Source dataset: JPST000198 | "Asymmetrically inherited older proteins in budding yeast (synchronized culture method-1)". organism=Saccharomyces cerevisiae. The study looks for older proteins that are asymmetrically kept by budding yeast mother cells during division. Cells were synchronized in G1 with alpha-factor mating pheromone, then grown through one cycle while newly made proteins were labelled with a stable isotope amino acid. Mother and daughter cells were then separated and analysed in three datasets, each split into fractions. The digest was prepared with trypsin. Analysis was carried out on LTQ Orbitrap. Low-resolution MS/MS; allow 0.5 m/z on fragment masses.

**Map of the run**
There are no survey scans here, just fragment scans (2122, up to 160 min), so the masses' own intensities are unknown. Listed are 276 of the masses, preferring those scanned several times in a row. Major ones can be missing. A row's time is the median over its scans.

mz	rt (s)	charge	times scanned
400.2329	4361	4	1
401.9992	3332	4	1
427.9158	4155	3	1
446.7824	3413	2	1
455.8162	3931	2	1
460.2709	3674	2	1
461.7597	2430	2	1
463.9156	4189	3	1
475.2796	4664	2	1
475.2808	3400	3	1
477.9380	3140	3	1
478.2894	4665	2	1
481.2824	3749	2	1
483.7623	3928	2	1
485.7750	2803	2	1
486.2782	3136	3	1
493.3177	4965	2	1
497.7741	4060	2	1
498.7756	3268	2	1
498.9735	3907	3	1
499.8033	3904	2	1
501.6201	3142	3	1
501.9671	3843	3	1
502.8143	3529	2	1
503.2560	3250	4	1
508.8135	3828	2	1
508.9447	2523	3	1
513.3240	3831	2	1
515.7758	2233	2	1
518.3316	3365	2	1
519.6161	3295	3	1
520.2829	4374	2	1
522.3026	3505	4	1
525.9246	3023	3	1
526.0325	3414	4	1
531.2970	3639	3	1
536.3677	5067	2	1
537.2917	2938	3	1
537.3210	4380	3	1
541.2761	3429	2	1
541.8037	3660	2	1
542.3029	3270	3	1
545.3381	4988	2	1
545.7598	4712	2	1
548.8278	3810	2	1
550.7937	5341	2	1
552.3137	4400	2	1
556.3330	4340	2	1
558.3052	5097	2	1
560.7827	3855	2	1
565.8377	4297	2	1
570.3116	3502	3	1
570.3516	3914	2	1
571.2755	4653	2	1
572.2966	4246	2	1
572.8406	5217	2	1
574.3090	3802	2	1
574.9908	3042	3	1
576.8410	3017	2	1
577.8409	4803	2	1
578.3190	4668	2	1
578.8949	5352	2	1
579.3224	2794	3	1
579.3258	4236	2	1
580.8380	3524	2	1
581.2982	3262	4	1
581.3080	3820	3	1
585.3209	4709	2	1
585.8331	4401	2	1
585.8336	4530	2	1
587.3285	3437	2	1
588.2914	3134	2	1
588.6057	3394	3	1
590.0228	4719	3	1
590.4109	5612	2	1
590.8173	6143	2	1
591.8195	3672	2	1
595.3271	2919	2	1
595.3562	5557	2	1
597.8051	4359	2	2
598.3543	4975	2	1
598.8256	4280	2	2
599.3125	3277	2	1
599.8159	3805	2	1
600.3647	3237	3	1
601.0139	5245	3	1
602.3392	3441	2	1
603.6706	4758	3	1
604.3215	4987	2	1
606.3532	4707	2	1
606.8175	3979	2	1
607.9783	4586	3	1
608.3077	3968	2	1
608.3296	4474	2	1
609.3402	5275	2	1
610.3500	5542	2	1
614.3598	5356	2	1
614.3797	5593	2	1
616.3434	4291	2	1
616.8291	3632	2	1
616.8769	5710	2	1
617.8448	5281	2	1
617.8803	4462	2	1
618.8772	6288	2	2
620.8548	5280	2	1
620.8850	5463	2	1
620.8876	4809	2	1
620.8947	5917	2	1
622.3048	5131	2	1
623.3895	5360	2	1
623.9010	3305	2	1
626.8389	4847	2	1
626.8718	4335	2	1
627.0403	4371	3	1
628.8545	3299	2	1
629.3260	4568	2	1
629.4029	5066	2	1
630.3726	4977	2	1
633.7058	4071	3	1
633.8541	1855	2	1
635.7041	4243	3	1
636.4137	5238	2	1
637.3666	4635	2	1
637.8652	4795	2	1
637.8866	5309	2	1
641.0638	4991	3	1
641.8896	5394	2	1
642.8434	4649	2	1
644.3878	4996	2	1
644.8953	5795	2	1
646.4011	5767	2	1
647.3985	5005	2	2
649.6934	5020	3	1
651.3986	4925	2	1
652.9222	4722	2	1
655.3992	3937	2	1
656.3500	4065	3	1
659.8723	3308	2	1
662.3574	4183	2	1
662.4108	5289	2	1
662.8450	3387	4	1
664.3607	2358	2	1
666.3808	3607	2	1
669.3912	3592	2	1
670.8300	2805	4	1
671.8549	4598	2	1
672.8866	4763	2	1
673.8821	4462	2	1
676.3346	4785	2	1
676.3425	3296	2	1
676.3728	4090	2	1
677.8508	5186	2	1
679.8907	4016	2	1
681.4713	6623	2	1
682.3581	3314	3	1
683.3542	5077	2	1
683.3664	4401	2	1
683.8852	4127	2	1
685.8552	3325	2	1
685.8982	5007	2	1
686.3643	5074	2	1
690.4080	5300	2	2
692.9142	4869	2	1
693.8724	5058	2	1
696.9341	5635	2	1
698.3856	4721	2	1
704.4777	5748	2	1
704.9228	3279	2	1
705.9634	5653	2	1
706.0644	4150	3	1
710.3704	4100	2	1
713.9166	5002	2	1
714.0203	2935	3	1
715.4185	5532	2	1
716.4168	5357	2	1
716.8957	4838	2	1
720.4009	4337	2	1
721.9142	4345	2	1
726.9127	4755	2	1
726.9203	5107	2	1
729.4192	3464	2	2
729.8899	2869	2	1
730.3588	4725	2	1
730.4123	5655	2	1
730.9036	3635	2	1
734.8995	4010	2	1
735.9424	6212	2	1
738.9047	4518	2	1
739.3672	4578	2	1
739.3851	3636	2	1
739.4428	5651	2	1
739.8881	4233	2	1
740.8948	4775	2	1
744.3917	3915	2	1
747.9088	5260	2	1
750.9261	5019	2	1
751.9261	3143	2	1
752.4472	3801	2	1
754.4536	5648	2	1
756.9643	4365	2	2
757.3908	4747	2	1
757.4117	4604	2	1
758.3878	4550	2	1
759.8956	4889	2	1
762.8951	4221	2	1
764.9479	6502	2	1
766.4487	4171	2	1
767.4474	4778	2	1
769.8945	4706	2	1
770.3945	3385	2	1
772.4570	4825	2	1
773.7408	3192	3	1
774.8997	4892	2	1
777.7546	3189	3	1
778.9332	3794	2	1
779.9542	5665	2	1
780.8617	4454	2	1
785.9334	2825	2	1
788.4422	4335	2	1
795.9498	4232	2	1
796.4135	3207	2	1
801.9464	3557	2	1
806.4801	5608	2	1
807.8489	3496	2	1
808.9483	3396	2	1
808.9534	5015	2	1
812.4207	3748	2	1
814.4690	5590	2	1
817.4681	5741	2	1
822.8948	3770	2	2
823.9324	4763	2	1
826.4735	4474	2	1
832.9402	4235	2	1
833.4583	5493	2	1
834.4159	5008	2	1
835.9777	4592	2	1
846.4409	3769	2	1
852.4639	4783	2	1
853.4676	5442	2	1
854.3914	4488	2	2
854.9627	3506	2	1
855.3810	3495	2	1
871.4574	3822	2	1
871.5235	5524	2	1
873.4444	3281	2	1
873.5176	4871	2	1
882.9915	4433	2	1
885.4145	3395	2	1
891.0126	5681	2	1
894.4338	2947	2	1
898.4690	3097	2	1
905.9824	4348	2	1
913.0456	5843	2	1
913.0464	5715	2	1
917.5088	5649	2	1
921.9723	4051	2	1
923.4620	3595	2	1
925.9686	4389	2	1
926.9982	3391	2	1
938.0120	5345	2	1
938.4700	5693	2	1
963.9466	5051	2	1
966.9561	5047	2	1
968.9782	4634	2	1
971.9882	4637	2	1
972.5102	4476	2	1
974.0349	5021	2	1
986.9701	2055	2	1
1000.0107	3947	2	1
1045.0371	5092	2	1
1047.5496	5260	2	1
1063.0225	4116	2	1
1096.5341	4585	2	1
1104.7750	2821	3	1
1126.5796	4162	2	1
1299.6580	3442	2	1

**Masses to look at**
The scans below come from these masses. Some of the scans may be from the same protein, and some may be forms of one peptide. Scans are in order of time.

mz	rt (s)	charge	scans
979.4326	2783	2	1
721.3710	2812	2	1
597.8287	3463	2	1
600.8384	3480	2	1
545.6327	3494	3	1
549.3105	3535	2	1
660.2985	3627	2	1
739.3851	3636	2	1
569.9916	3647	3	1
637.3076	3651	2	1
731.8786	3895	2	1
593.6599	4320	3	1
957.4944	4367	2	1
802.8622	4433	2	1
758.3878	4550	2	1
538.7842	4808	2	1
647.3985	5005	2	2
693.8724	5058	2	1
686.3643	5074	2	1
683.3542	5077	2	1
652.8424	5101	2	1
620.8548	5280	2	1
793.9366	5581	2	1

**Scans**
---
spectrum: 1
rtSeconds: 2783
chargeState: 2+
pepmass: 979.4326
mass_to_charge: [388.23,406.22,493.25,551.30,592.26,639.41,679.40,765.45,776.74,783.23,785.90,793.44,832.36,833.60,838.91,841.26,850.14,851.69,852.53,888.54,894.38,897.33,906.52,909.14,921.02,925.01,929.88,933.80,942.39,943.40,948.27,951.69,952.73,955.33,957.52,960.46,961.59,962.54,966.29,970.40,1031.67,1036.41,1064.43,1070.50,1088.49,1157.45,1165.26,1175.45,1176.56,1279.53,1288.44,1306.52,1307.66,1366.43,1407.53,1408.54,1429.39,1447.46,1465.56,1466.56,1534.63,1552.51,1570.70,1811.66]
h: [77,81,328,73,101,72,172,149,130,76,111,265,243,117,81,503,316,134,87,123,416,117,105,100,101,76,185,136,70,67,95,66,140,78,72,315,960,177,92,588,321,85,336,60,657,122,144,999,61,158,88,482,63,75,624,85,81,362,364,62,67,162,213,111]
Assignment: VC(cam)QYTMSGHTNSVSC(cam)VK
Estimated confidence: 99%
From: Ribosome assembly protein 4 (RSA4, P25382)
Assigned peaks: {"406.22": "y3", "493.25": "y4", "551.30": "b4", "592.26": "y5", "679.40": "y6", "765.45": "b6-H2O", "776.74": "b14 2+ or y14-H2O 2+", "783.23": "b6", "785.90": "y14 2+", "793.44": "y7", "850.14": "y15 2+", "894.38": "y8", "906.52": "b16 2+", "921.02": "y16-H2O 2+", "929.88": "y16 2+", "970.40": "precursor-H2O 2+", "1031.67": "y9", "1036.41": "a9", "1064.43": "b9", "1070.50": "y10-H2O", "1088.49": "y10", "1157.45": "y11-H2O", "1165.26": "b10", "1175.45": "y11", "1176.56": "y11 13C", "1279.53": "b11", "1288.44": "y12-H2O", "1306.52": "y12", "1307.66": "y12 13C", "1366.43": "b12", "1407.53": "y13", "1408.54": "y13 13C", "1447.46": "b13-H2O", "1465.56": "b13", "1466.56": "b13 13C", "1534.63": "b14-H2O", "1552.51": "b14", "1570.70": "y14", "1811.66": "b16"}

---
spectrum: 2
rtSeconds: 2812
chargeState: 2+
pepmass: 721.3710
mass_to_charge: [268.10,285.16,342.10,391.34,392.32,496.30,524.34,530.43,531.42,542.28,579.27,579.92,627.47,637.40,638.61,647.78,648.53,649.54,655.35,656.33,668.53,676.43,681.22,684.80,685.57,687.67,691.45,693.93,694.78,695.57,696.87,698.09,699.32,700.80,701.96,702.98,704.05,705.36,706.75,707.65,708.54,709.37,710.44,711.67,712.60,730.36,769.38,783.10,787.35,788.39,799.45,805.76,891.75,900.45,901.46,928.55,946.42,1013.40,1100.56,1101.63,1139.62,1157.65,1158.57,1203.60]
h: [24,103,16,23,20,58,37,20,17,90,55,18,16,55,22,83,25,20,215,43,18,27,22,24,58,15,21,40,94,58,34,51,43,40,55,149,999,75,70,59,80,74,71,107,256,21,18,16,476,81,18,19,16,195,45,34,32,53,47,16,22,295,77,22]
Assignment: FHGSLIGPHGTYR
Estimated confidence: 99%
From: Protein SCP160 (SCP160, P06105)
Assigned peaks: {"285.16": "b2", "496.30": "y4", "524.34": "b5-H2O", "542.28": "b5", "579.27": "y11 2+", "637.40": "b6-H2O", "647.78": "y12 2+", "655.35": "b6", "656.33": "b6 13C", "712.60": "precursor-H2O 2+", "730.36": "y6", "769.38": "y7-H2O", "787.35": "y7", "788.39": "y7 13C", "900.45": "y8", "901.46": "y8 13C", "928.55": "b9-H2O", "946.42": "b9", "1100.56": "y10", "1101.63": "y10 13C", "1139.62": "y11-H2O", "1157.65": "y11", "1158.57": "y11 13C"}

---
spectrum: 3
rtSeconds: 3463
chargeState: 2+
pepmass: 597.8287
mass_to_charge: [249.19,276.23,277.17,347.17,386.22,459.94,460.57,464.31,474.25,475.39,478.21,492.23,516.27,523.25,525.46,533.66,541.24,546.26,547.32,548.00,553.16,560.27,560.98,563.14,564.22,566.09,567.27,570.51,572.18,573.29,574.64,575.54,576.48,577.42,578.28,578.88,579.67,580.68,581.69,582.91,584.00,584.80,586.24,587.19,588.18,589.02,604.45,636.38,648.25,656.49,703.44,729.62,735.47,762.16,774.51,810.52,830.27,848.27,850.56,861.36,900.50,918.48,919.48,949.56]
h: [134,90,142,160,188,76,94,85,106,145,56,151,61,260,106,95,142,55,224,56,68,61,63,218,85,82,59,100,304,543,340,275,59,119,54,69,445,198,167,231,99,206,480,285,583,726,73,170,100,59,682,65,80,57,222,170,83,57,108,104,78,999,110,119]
Assignment: IYGSAVGSLATR
Estimated confidence: 99%
From: Heat shock protein 70 homolog LHS1 (LHS1, P36016)
Assigned peaks: {"249.19": "a2", "276.23": "y2", "277.17": "b2", "347.17": "y3", "459.94": "y10 2+", "464.31": "a5", "474.25": "b5-H2O", "492.23": "b5", "541.24": "y11 2+", "547.32": "y5", "573.29": "b6-H2O", "589.02": "precursor-H2O 2+", "604.45": "y6", "648.25": "b7", "703.44": "y7", "735.47": "b8", "774.51": "y8", "861.36": "y9", "900.50": "y10-H2O", "918.48": "y10"}

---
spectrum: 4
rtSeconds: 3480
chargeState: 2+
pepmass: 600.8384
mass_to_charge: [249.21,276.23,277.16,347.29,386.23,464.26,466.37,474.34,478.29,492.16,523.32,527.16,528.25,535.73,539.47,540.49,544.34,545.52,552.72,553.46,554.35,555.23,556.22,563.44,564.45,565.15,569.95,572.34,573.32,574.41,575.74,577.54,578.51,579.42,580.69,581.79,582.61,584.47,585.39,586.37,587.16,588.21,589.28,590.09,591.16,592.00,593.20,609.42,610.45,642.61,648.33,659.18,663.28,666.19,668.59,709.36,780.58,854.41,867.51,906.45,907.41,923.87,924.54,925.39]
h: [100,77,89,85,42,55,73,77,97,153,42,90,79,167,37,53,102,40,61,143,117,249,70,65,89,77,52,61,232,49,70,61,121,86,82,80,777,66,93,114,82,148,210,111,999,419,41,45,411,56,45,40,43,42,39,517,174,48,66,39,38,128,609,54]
Relative to scan 3, this peptide measures about 6.02 Da heavier. Shared peaks include scan 3's b2, b5 and b7. Moved by the same mass: that scan's y5 to 553.46, y6 to 610.45, y7 to 709.36, y8 to 780.58, y9 to 867.51.
Assignment: IYGSAVGSLATR(+6)
Estimated confidence: 99%
From: Heat shock protein 70 homolog LHS1 (LHS1, P36016)
Assigned peaks: {"249.21": "a2", "277.16": "b2", "464.26": "a5", "466.37": "y4", "474.34": "b5-H2O", "492.16": "b5", "544.34": "y11 2+", "553.46": "y5", "573.32": "b6-H2O", "574.41": "b6-H2O 13C", "610.45": "y6", "648.33": "b7", "709.36": "y7", "780.58": "y8", "867.51": "y9", "906.45": "y10-H2O", "924.54": "y10", "925.39": "y10 13C"}

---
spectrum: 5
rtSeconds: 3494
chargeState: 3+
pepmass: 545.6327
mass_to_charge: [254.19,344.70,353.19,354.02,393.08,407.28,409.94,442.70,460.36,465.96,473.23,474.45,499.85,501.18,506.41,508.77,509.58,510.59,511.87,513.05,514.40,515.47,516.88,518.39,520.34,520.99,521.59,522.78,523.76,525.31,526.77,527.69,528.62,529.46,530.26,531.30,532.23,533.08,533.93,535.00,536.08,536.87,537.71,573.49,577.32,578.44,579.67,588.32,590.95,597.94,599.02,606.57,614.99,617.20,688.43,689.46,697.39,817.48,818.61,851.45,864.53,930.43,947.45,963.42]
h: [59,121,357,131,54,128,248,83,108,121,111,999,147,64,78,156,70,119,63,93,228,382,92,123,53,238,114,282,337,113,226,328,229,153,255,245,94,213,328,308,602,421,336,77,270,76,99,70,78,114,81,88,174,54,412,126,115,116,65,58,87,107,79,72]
Assignment: RPWHQLEPLAPYK
Estimated confidence: 99%
From: Helicase SEN1 (SEN1, Q00416)
Assigned peaks: {"254.19": "b2", "344.70": "y6 2+", "353.19": "b5 2+", "407.28": "y3", "409.94": "b6 2+", "474.45": "b7 2+", "522.78": "b8 2+", "530.26": "y9 2+", "577.32": "b4", "578.44": "b4 13C", "579.67": "b9 2+", "614.99": "b10 2+", "688.43": "y6", "689.46": "y6 13C", "817.48": "y7", "930.43": "y8", "947.45": "b7"}

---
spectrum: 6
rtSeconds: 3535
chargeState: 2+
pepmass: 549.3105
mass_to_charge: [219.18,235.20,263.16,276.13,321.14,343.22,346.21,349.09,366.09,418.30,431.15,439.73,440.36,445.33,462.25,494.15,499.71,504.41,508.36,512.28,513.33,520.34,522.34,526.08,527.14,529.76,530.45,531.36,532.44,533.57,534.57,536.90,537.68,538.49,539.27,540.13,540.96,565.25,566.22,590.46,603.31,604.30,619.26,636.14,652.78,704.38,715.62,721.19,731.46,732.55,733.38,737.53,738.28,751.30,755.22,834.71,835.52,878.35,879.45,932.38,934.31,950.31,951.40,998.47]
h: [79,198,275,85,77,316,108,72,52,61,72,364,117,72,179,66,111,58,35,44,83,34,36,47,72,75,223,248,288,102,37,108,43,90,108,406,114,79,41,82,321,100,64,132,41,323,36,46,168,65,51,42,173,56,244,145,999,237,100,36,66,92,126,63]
Assignment: VYMNQLPVK(+6)
Estimated confidence: 99%
From: Proteasome-interacting protein CIC1 (CIC1, P38779)
Assigned peaks: {"235.20": "a2 or y2-NH3", "263.16": "b2", "349.09": "y3", "366.09": "a3", "418.30": "y7 2+", "445.33": "y4-NH3", "462.25": "y4", "499.71": "y8 2+", "508.36": "b4", "540.13": "precursor-H2O 2+", "590.46": "y5", "619.26": "b5-NH3", "636.14": "b5", "704.38": "y6", "835.52": "y7", "998.47": "y8"}

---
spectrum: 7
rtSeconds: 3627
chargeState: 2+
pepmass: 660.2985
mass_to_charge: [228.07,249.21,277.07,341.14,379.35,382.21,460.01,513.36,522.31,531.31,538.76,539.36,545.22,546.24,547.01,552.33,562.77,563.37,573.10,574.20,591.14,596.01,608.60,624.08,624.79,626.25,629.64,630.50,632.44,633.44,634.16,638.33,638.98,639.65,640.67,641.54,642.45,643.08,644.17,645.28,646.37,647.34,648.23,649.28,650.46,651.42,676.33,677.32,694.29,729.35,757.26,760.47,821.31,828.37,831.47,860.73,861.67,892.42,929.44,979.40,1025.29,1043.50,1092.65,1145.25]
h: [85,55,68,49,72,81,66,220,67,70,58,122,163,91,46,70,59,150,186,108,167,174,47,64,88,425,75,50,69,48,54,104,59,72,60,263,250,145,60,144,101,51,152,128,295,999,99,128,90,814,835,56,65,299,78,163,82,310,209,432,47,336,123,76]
Assignment: LYNTAMSC(cam)GFR
Estimated confidence: 99%
From: tRNA wybutosine-synthesizing protein 3 (TYW3, P53177)
Assigned peaks: {"249.21": "a2", "277.07": "b2", "513.36": "y9-H2O 2+", "539.36": "y4", "545.22": "b5-H2O", "563.37": "b5", "626.25": "y5", "651.42": "precursor-H2O 2+", "676.33": "b6-H2O", "677.32": "b6-NH3", "694.29": "b6", "757.26": "y6", "828.37": "y7", "929.44": "y8", "1043.50": "y9"}

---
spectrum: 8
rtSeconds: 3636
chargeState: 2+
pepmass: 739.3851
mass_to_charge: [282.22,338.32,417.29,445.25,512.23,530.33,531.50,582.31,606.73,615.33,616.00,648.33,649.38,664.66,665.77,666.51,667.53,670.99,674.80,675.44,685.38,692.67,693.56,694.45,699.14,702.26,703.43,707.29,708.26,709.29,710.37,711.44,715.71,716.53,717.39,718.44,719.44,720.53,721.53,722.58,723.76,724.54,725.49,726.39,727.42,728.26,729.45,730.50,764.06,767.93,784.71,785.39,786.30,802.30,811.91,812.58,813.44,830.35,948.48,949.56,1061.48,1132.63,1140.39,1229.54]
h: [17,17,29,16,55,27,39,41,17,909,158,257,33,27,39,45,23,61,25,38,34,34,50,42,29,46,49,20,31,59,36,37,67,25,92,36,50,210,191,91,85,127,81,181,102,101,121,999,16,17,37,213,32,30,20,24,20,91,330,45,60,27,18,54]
Assignment: FTPAIYHPNVYR
Estimated confidence: 99%
From: Ubiquitin-conjugating enzyme E2-34 kDa (CDC34, P14682)
Assigned peaks: {"417.29": "b4", "512.23": "b5-H2O", "530.33": "b5", "615.33": "y10 2+", "648.33": "y5", "649.38": "y5 13C", "665.77": "y11 2+", "675.44": "b6-H2O", "730.50": "precursor-H2O 2+", "785.39": "y6", "786.30": "y6 13C", "830.35": "b7", "948.48": "y7", "949.56": "y7 13C", "1061.48": "y8", "1132.63": "y9", "1229.54": "y10"}

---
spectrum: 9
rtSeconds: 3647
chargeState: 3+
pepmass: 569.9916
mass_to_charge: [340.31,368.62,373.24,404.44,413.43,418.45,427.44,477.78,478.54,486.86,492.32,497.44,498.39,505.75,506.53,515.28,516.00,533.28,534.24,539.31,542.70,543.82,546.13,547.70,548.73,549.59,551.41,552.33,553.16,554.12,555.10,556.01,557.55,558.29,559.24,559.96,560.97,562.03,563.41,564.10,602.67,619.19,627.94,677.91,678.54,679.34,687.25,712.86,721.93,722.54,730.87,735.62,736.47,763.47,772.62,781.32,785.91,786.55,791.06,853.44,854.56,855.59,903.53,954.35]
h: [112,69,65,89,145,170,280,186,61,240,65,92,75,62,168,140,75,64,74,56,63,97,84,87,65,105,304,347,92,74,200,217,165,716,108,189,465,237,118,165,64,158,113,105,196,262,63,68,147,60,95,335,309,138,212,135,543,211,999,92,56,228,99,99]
Assignment: HTDR(+6)FPVLGPQLSTK(+6)
Estimated confidence: 99%
From: Transgelin (SCP1, Q08873)
Assigned peaks: {"340.31": "y6 2+", "368.62": "y7 2+", "486.86": "b8 2+", "515.28": "b9 2+", "627.94": "b11 2+", "677.91": "y12 2+", "679.34": "y6", "735.62": "y13 2+", "785.91": "y14 2+"}

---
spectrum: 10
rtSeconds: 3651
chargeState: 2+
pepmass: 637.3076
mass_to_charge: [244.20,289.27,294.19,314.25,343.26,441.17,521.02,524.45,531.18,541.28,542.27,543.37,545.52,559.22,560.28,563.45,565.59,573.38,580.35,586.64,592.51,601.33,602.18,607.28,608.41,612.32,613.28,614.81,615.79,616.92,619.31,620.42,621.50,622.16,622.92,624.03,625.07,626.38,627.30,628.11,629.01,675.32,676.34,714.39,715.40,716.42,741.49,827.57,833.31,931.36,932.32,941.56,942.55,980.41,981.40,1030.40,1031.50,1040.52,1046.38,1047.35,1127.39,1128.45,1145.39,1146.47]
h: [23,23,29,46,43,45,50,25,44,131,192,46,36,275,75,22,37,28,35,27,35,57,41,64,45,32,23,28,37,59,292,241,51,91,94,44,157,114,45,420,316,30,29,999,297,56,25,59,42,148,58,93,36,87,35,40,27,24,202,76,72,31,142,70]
Assignment: KVDGC(cam)C(cam)IFFK
Estimated confidence: 99%
From: CCR4-Not complex 3'-5'-exoribonuclease subunit Ccr4 (CCR4, P31384)
Assigned peaks: {"294.19": "y2", "343.26": "b3", "441.17": "y3", "542.27": "b5-H2O", "543.37": "b5-H2O 13C", "628.11": "precursor-H2O 2+", "714.39": "y5", "715.40": "y5 13C", "833.31": "b7", "931.36": "y7", "932.32": "y7 13C", "980.41": "b8", "981.40": "b8 13C", "1046.38": "y8", "1047.35": "y8 13C", "1145.39": "y9", "1146.47": "y9 13C"}

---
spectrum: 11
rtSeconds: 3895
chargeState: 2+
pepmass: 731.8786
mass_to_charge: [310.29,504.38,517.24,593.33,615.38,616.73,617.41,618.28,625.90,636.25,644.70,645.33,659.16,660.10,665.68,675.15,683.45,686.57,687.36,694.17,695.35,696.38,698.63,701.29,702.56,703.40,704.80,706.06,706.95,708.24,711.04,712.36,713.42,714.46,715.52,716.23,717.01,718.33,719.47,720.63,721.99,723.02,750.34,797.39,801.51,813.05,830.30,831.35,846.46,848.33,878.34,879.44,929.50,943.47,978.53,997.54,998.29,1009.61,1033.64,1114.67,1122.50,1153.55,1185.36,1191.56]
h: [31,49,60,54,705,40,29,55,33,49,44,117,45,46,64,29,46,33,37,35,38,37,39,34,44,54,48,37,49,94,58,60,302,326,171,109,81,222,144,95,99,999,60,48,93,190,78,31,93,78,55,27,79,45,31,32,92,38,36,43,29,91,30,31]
Assignment: QGYGQQSVPMVIR
Estimated confidence: 90%
From: Protein GMH1 (GMH1, P36125)
Assigned peaks: {"517.24": "b5-NH3", "615.38": "y5", "645.33": "b6-NH3", "714.46": "y6", "715.52": "y6 13C", "723.02": "precursor-H2O 2+", "801.51": "y7", "830.30": "b8-H2O", "848.33": "b8", "929.50": "y8", "1114.67": "y10"}

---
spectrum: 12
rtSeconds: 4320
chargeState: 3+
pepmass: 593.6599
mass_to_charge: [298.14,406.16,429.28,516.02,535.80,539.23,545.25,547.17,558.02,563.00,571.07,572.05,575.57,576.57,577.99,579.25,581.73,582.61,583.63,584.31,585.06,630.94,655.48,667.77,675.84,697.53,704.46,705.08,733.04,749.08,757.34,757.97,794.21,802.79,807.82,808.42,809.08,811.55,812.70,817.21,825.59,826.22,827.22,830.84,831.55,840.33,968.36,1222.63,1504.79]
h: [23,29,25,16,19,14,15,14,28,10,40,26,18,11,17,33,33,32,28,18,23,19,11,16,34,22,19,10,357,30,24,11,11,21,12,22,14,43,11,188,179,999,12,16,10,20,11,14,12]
Assignment: NC(cam)TISLFISLNSNR(+6)K(+6)
Estimated confidence: 35%
From: Putative uncharacterized protein YNL276C (YNL276C, P53837), if the peptide is right
Assigned peaks: {"298.14": "y2-NH3", "429.28": "y3", "675.84": "b12 2+", "733.04": "b13 2+"}

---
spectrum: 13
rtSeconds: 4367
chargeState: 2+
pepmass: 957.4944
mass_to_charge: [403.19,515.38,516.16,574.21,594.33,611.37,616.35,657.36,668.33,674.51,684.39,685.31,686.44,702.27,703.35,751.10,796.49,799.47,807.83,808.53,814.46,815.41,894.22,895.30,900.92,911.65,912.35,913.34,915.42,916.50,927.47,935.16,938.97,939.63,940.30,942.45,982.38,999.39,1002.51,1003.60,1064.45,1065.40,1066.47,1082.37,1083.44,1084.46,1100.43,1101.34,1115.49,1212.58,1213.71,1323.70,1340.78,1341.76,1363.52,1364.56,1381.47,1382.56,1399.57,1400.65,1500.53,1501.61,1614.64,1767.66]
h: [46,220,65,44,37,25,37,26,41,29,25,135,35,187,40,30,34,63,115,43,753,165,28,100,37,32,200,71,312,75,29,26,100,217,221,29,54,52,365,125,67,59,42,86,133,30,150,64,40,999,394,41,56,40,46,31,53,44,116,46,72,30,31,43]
Assignment: IWNC(cam)QPISTPTTPTGIK
Estimated confidence: 99%
From: Sigma-like sequence protein 1, mitochondrial (SLS1, P42900)
Assigned peaks: {"515.38": "y5", "574.21": "b4", "616.35": "y6", "685.31": "b5-NH3", "686.44": "b5-NH3 13C", "702.27": "b5", "703.35": "b5 13C", "796.49": "y8-H2O", "807.83": "y15 2+", "814.46": "y8", "815.41": "y8 13C", "894.22": "b7-H2O", "895.30": "b7-NH3", "900.92": "y16 2+", "912.35": "b7", "913.34": "b7 13C", "915.42": "y9", "916.50": "y9 13C", "982.38": "b8-NH3", "999.39": "b8", "1002.51": "y10", "1003.60": "y10 13C", "1082.37": "b9-H2O", "1083.44": "b9-NH3", "1084.46": "b9-NH3 13C", "1100.43": "b9", "1101.34": "b9 13C", "1115.49": "y11", "1212.58": "y12", "1213.71": "y12 13C", "1323.70": "y13-NH3", "1340.78": "y13", "1341.76": "y13 13C", "1399.57": "b12", "1400.65": "b12 13C", "1614.64": "y15", "1767.66": "b16"}

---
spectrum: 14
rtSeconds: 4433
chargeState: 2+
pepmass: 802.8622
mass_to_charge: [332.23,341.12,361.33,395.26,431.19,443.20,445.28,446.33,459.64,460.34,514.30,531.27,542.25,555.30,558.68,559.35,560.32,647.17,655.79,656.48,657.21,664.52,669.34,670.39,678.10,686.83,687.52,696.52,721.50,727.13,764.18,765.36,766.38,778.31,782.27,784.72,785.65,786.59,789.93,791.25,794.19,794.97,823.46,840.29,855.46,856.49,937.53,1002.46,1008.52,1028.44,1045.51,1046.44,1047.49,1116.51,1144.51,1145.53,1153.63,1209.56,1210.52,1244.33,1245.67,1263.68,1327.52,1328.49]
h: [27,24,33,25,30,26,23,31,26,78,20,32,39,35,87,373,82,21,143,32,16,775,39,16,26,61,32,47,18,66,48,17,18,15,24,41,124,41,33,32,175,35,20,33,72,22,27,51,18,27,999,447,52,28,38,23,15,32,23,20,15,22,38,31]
Assignment: YNPNNFWNGHWR
Estimated confidence: 99%
From: F-actin-capping protein subunit alpha (CAP1, P28495)
Assigned peaks: {"361.33": "y2", "555.30": "y4", "558.68": "y8 2+", "655.79": "y10-NH3 2+ or y10-H2O 2+", "664.52": "y10 2+", "669.34": "y5", "670.39": "y5 13C", "794.19": "precursor-H2O 2+", "855.46": "y6", "856.49": "y6 13C", "1002.46": "y7", "1116.51": "y8"}

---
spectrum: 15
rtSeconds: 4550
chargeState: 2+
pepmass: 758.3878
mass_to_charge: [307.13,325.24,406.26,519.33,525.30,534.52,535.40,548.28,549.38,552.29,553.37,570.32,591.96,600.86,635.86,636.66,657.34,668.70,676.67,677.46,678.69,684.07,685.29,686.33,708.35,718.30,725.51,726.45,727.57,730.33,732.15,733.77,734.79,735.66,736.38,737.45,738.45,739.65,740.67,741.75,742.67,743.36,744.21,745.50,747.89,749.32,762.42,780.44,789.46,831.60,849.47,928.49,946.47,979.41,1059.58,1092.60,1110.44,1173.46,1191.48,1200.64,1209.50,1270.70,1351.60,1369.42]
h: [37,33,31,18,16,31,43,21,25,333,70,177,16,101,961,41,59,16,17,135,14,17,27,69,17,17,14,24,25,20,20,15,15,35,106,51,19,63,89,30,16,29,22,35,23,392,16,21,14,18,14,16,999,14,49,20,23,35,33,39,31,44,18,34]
Assignment: SGTPNIPIGC(cam)IVC(cam)K
Estimated confidence: 99%
From: N-alpha-acetyltransferase 30 (MAK3, Q03503)
Assigned peaks: {"307.13": "y2", "325.24": "b4-H2O", "406.26": "y3", "519.33": "y4", "552.29": "b6-H2O", "570.32": "b6", "635.86": "y11 2+", "677.46": "y12-H2O 2+", "686.33": "y12 2+", "736.38": "y6", "737.45": "y6 13C", "749.32": "precursor-H2O 2+", "762.42": "b8-H2O", "780.44": "b8", "946.47": "y8", "1059.58": "y9", "1092.60": "b11-H2O", "1110.44": "b11", "1173.46": "y10", "1209.50": "b12", "1270.70": "y11"}

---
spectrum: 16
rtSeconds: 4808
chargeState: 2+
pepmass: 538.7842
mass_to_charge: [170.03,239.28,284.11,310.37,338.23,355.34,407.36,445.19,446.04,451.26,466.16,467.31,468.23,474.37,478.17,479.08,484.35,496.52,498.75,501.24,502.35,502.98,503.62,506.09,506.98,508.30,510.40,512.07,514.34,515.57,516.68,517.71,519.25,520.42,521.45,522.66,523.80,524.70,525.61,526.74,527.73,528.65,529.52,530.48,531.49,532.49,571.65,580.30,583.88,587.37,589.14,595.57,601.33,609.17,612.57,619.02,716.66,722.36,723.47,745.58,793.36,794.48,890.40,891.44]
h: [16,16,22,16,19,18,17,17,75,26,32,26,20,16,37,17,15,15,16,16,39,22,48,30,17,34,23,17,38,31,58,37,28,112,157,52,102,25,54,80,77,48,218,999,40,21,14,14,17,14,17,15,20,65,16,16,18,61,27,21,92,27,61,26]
Assignment: WPAIMAPYK
Estimated confidence: 99%
From: Probable proline--tRNA ligase, mitochondrial (AIM10, P39965)
Assigned peaks: {"284.11": "b2", "478.17": "y4", "529.52": "precursor-H2O 2+", "609.17": "y5", "722.36": "y6", "723.47": "y6 13C", "793.36": "y7", "794.48": "y7 13C", "890.40": "y8", "891.44": "y8 13C"}

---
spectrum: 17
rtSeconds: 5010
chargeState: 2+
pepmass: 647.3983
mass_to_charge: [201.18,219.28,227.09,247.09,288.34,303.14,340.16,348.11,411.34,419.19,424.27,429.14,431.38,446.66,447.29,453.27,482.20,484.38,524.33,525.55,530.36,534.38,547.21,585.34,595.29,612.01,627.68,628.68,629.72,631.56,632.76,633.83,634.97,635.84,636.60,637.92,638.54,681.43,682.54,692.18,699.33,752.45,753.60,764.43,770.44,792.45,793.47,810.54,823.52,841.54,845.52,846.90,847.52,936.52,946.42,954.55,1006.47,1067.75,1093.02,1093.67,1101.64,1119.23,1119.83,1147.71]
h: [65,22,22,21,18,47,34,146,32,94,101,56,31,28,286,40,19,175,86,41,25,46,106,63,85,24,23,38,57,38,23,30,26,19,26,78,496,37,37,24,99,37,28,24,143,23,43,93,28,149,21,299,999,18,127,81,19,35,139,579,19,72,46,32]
Assignment: none found

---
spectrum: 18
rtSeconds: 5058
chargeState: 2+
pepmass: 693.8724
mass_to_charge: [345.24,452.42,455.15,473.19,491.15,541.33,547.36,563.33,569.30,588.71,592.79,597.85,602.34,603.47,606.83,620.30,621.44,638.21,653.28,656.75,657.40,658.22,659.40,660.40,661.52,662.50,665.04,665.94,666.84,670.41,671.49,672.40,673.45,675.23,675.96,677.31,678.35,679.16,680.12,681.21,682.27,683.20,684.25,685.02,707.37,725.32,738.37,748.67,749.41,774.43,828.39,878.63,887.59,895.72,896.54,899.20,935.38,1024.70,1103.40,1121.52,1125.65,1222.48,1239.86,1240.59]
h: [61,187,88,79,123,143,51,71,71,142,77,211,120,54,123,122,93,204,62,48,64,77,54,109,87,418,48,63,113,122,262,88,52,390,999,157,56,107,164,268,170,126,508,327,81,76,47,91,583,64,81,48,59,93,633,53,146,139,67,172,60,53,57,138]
Assignment: SSSTQFSPIWLK(+6)
Estimated confidence: 99%
From: Protein STE5 (STE5, P32917)
Assigned peaks: {"345.24": "b4-H2O", "452.42": "y3", "473.19": "b5-H2O", "491.15": "b5", "547.36": "y4-H2O", "563.33": "y9 2+", "606.83": "y10 2+", "620.30": "b6-H2O", "638.21": "b6", "662.50": "y5", "707.37": "b7-H2O", "725.32": "b7", "749.41": "y6", "878.63": "y7-H2O", "896.54": "y7", "935.38": "b9", "1024.70": "y8", "1103.40": "b10-H2O", "1121.52": "b10", "1125.65": "y9"}

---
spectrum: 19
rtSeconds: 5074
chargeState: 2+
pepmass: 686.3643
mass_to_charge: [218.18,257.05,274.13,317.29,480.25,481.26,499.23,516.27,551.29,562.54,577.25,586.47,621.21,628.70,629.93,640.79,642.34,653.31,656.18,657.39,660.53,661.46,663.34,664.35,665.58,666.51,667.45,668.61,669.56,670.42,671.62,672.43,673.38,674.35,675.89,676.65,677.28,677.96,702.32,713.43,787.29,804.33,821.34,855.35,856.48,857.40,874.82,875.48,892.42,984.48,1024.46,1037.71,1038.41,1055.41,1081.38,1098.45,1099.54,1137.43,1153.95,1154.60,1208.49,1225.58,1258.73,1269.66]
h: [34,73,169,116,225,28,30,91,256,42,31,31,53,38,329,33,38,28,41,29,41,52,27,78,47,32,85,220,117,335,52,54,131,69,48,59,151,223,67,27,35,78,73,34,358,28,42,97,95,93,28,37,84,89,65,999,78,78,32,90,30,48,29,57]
Assignment: IC(cam)NQWLAYVAK(+6)
Estimated confidence: 99%
From: Pescadillo homolog (NOP7, P53261)
Assigned peaks: {"274.13": "b2", "499.23": "b4-NH3", "516.27": "b4", "629.93": "y10 2+", "653.31": "y6-NH3", "670.42": "y6", "671.62": "y6 13C", "677.28": "precursor-H2O 2+", "702.32": "b5", "856.48": "y7", "857.40": "y7 13C", "984.48": "y8", "1098.45": "y9", "1099.54": "y9 13C", "1258.73": "y10"}

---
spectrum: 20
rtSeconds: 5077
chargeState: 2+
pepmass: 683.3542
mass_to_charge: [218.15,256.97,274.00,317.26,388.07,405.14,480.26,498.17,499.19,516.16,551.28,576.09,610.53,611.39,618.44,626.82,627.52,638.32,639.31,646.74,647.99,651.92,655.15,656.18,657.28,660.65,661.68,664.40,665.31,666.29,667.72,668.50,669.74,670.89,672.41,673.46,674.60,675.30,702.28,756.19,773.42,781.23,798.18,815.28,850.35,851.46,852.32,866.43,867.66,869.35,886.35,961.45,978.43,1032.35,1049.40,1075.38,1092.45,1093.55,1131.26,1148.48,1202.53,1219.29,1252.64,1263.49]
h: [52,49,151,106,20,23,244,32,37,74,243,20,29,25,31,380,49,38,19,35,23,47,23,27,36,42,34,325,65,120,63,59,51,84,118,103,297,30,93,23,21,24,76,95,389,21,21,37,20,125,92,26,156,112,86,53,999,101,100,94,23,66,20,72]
Relative to scan 19, the neutral mass is about 6.02 Da lighter. Recurring here: scan 19's b2, b4 and b5. Shifted by that mass: scan 19's y6 to 664.40, y7 to 850.35, y8 to 978.43, y9 to 1092.45, y10 to 1252.64.
Assignment: IC(cam)NQWLAYVAK
Estimated confidence: 99%
From: Pescadillo homolog (NOP7, P53261)
Assigned peaks: {"218.15": "y2", "274.00": "b2", "317.26": "y3", "388.07": "b3", "480.26": "y4", "498.17": "b4-H2O", "499.19": "b4-NH3", "516.16": "b4", "551.28": "y5", "626.82": "y10 2+", "664.40": "y6", "665.31": "y6 13C", "674.60": "precursor-H2O 2+", "702.28": "b5", "815.28": "b6", "850.35": "y7", "851.46": "y7 13C", "869.35": "b7-NH3", "886.35": "b7", "961.45": "y8-NH3", "978.43": "y8", "1032.35": "b8-NH3", "1049.40": "b8", "1092.45": "y9", "1093.55": "y9 13C", "1148.48": "b9", "1202.53": "b10-NH3", "1252.64": "y10"}

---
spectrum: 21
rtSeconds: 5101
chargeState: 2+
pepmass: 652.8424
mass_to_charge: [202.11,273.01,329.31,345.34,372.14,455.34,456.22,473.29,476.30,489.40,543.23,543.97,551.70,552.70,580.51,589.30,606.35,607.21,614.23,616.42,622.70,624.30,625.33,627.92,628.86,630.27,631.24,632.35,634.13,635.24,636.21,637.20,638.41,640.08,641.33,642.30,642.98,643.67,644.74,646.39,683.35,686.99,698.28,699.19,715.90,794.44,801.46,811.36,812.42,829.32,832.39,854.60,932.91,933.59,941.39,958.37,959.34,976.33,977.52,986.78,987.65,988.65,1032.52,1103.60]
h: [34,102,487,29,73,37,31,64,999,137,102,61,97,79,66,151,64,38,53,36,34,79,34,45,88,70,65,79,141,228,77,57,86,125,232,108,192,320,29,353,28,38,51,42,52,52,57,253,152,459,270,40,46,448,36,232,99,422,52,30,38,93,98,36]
Assignment: SNAVTWGIFPGR
Estimated confidence: 99%
From: Methylenetetrahydrofolate reductase 2 (MET13, P53128)
Assigned peaks: {"202.11": "b2", "273.01": "b3", "329.31": "y3", "372.14": "b4", "455.34": "b5-H2O", "473.29": "b5", "476.30": "y4", "543.23": "y10-H2O 2+", "589.30": "y5", "641.33": "b6-H2O", "643.67": "precursor-H2O 2+", "646.39": "y6", "698.28": "b7-H2O", "801.46": "a8", "811.36": "b8-H2O", "829.32": "b8", "832.39": "y7", "933.59": "y8", "958.37": "b9-H2O", "959.34": "b9-H2O 13C", "976.33": "b9", "977.52": "b9 13C", "1032.52": "y9", "1103.60": "y10"}

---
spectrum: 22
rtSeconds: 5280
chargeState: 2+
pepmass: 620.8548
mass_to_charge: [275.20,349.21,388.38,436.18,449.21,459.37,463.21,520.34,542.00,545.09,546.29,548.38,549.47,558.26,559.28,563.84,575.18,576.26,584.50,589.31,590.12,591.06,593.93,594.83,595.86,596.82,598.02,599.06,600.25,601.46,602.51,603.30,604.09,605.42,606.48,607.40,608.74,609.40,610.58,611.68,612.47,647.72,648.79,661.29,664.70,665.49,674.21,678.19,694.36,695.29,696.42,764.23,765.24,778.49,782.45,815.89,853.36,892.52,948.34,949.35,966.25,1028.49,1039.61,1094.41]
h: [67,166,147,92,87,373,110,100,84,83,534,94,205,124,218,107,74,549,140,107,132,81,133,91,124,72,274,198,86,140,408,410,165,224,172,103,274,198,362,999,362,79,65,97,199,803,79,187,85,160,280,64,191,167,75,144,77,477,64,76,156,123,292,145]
Assignment: NSFNILSAIQK(+6)
Estimated confidence: 99%
From: ATP-dependent RNA helicase DBP5 (DBP5, P20449)
Assigned peaks: {"349.21": "b3", "463.21": "b4", "520.34": "y9 2+", "558.26": "b5-H2O", "559.28": "b5-NH3", "563.84": "y10 2+", "576.26": "b5", "611.68": "precursor-H2O 2+", "665.49": "y6", "778.49": "y7", "892.52": "y8", "1039.61": "y9"}

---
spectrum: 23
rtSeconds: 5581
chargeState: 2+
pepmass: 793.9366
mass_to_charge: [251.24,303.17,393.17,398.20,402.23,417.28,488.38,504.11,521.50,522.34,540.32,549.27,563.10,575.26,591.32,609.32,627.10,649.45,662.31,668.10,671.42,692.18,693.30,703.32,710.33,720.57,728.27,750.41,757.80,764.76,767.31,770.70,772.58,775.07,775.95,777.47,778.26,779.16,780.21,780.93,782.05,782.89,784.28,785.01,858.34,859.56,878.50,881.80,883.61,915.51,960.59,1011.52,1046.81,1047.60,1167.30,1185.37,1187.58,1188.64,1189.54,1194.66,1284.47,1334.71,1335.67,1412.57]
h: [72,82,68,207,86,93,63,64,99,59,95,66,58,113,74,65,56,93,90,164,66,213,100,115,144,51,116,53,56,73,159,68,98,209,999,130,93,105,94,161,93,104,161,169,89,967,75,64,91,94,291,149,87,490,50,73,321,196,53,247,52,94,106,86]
Assignment: SSAFFSTPIQLVQR(+6)
Estimated confidence: 99%
From: RHO1 GDP-GTP exchange protein 2 (ROM2, P51862)
Assigned peaks: {"393.17": "b4", "540.32": "b5", "609.32": "b6-H2O", "649.45": "y5", "662.31": "y11-H2O 2+", "671.42": "y11 2+", "710.33": "b7-H2O", "728.27": "b7", "750.41": "y13 2+", "785.01": "precursor-H2O 2+", "859.56": "y7", "960.59": "y8", "1047.60": "y9", "1194.66": "y10"}

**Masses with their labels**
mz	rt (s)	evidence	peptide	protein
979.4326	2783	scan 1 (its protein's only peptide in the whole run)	VC(cam)QYTMSGHTNSVSC(cam)VK	RSA4 (rests on one peptide)
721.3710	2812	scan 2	FHGSLIGPHGTYR	SCP160
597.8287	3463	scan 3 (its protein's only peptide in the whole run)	IYGSAVGSLATR	LHS1 (rests on one peptide)
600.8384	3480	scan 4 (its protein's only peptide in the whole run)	IYGSAVGSLATR(+6)	LHS1 (rests on one peptide)
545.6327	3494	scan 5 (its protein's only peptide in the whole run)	RPWHQLEPLAPYK	SEN1 (rests on one peptide)
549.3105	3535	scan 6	VYMNQLPVK(+6)	CIC1
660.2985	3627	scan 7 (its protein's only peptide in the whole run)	LYNTAMSC(cam)GFR	TYW3 (rests on one peptide)
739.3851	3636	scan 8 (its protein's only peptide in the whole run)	FTPAIYHPNVYR	CDC34 (rests on one peptide)
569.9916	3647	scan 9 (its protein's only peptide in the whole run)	HTDR(+6)FPVLGPQLSTK(+6)	SCP1 (rests on one peptide)
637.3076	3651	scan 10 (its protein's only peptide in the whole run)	KVDGC(cam)C(cam)IFFK	CCR4 (rests on one peptide)
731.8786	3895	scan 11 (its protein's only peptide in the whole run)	QGYGQQSVPMVIR	GMH1 (rests on one peptide)
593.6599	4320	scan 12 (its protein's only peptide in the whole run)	NC(cam)TISLFISLNSNR(+6)K(+6) (only a guess)	YNL276C, if the peptide is right (rests on one peptide)
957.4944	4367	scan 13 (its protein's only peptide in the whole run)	IWNC(cam)QPISTPTTPTGIK	SLS1 (rests on one peptide)
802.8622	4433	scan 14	YNPNNFWNGHWR	CAP1
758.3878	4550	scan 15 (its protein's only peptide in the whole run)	SGTPNIPIGC(cam)IVC(cam)K	MAK3 (rests on one peptide)
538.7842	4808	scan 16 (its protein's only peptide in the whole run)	WPAIMAPYK	AIM10 (rests on one peptide)
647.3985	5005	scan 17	unknown	-
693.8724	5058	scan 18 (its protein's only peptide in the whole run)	SSSTQFSPIWLK(+6)	STE5 (rests on one peptide)
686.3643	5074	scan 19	IC(cam)NQWLAYVAK(+6)	NOP7
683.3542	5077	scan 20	IC(cam)NQWLAYVAK	NOP7
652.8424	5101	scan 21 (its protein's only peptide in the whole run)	SNAVTWGIFPGR	MET13 (rests on one peptide)
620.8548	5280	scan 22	NSFNILSAIQK(+6)	DBP5
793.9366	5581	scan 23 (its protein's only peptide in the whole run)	SSAFFSTPIQLVQR(+6)	ROM2 (rests on one peptide)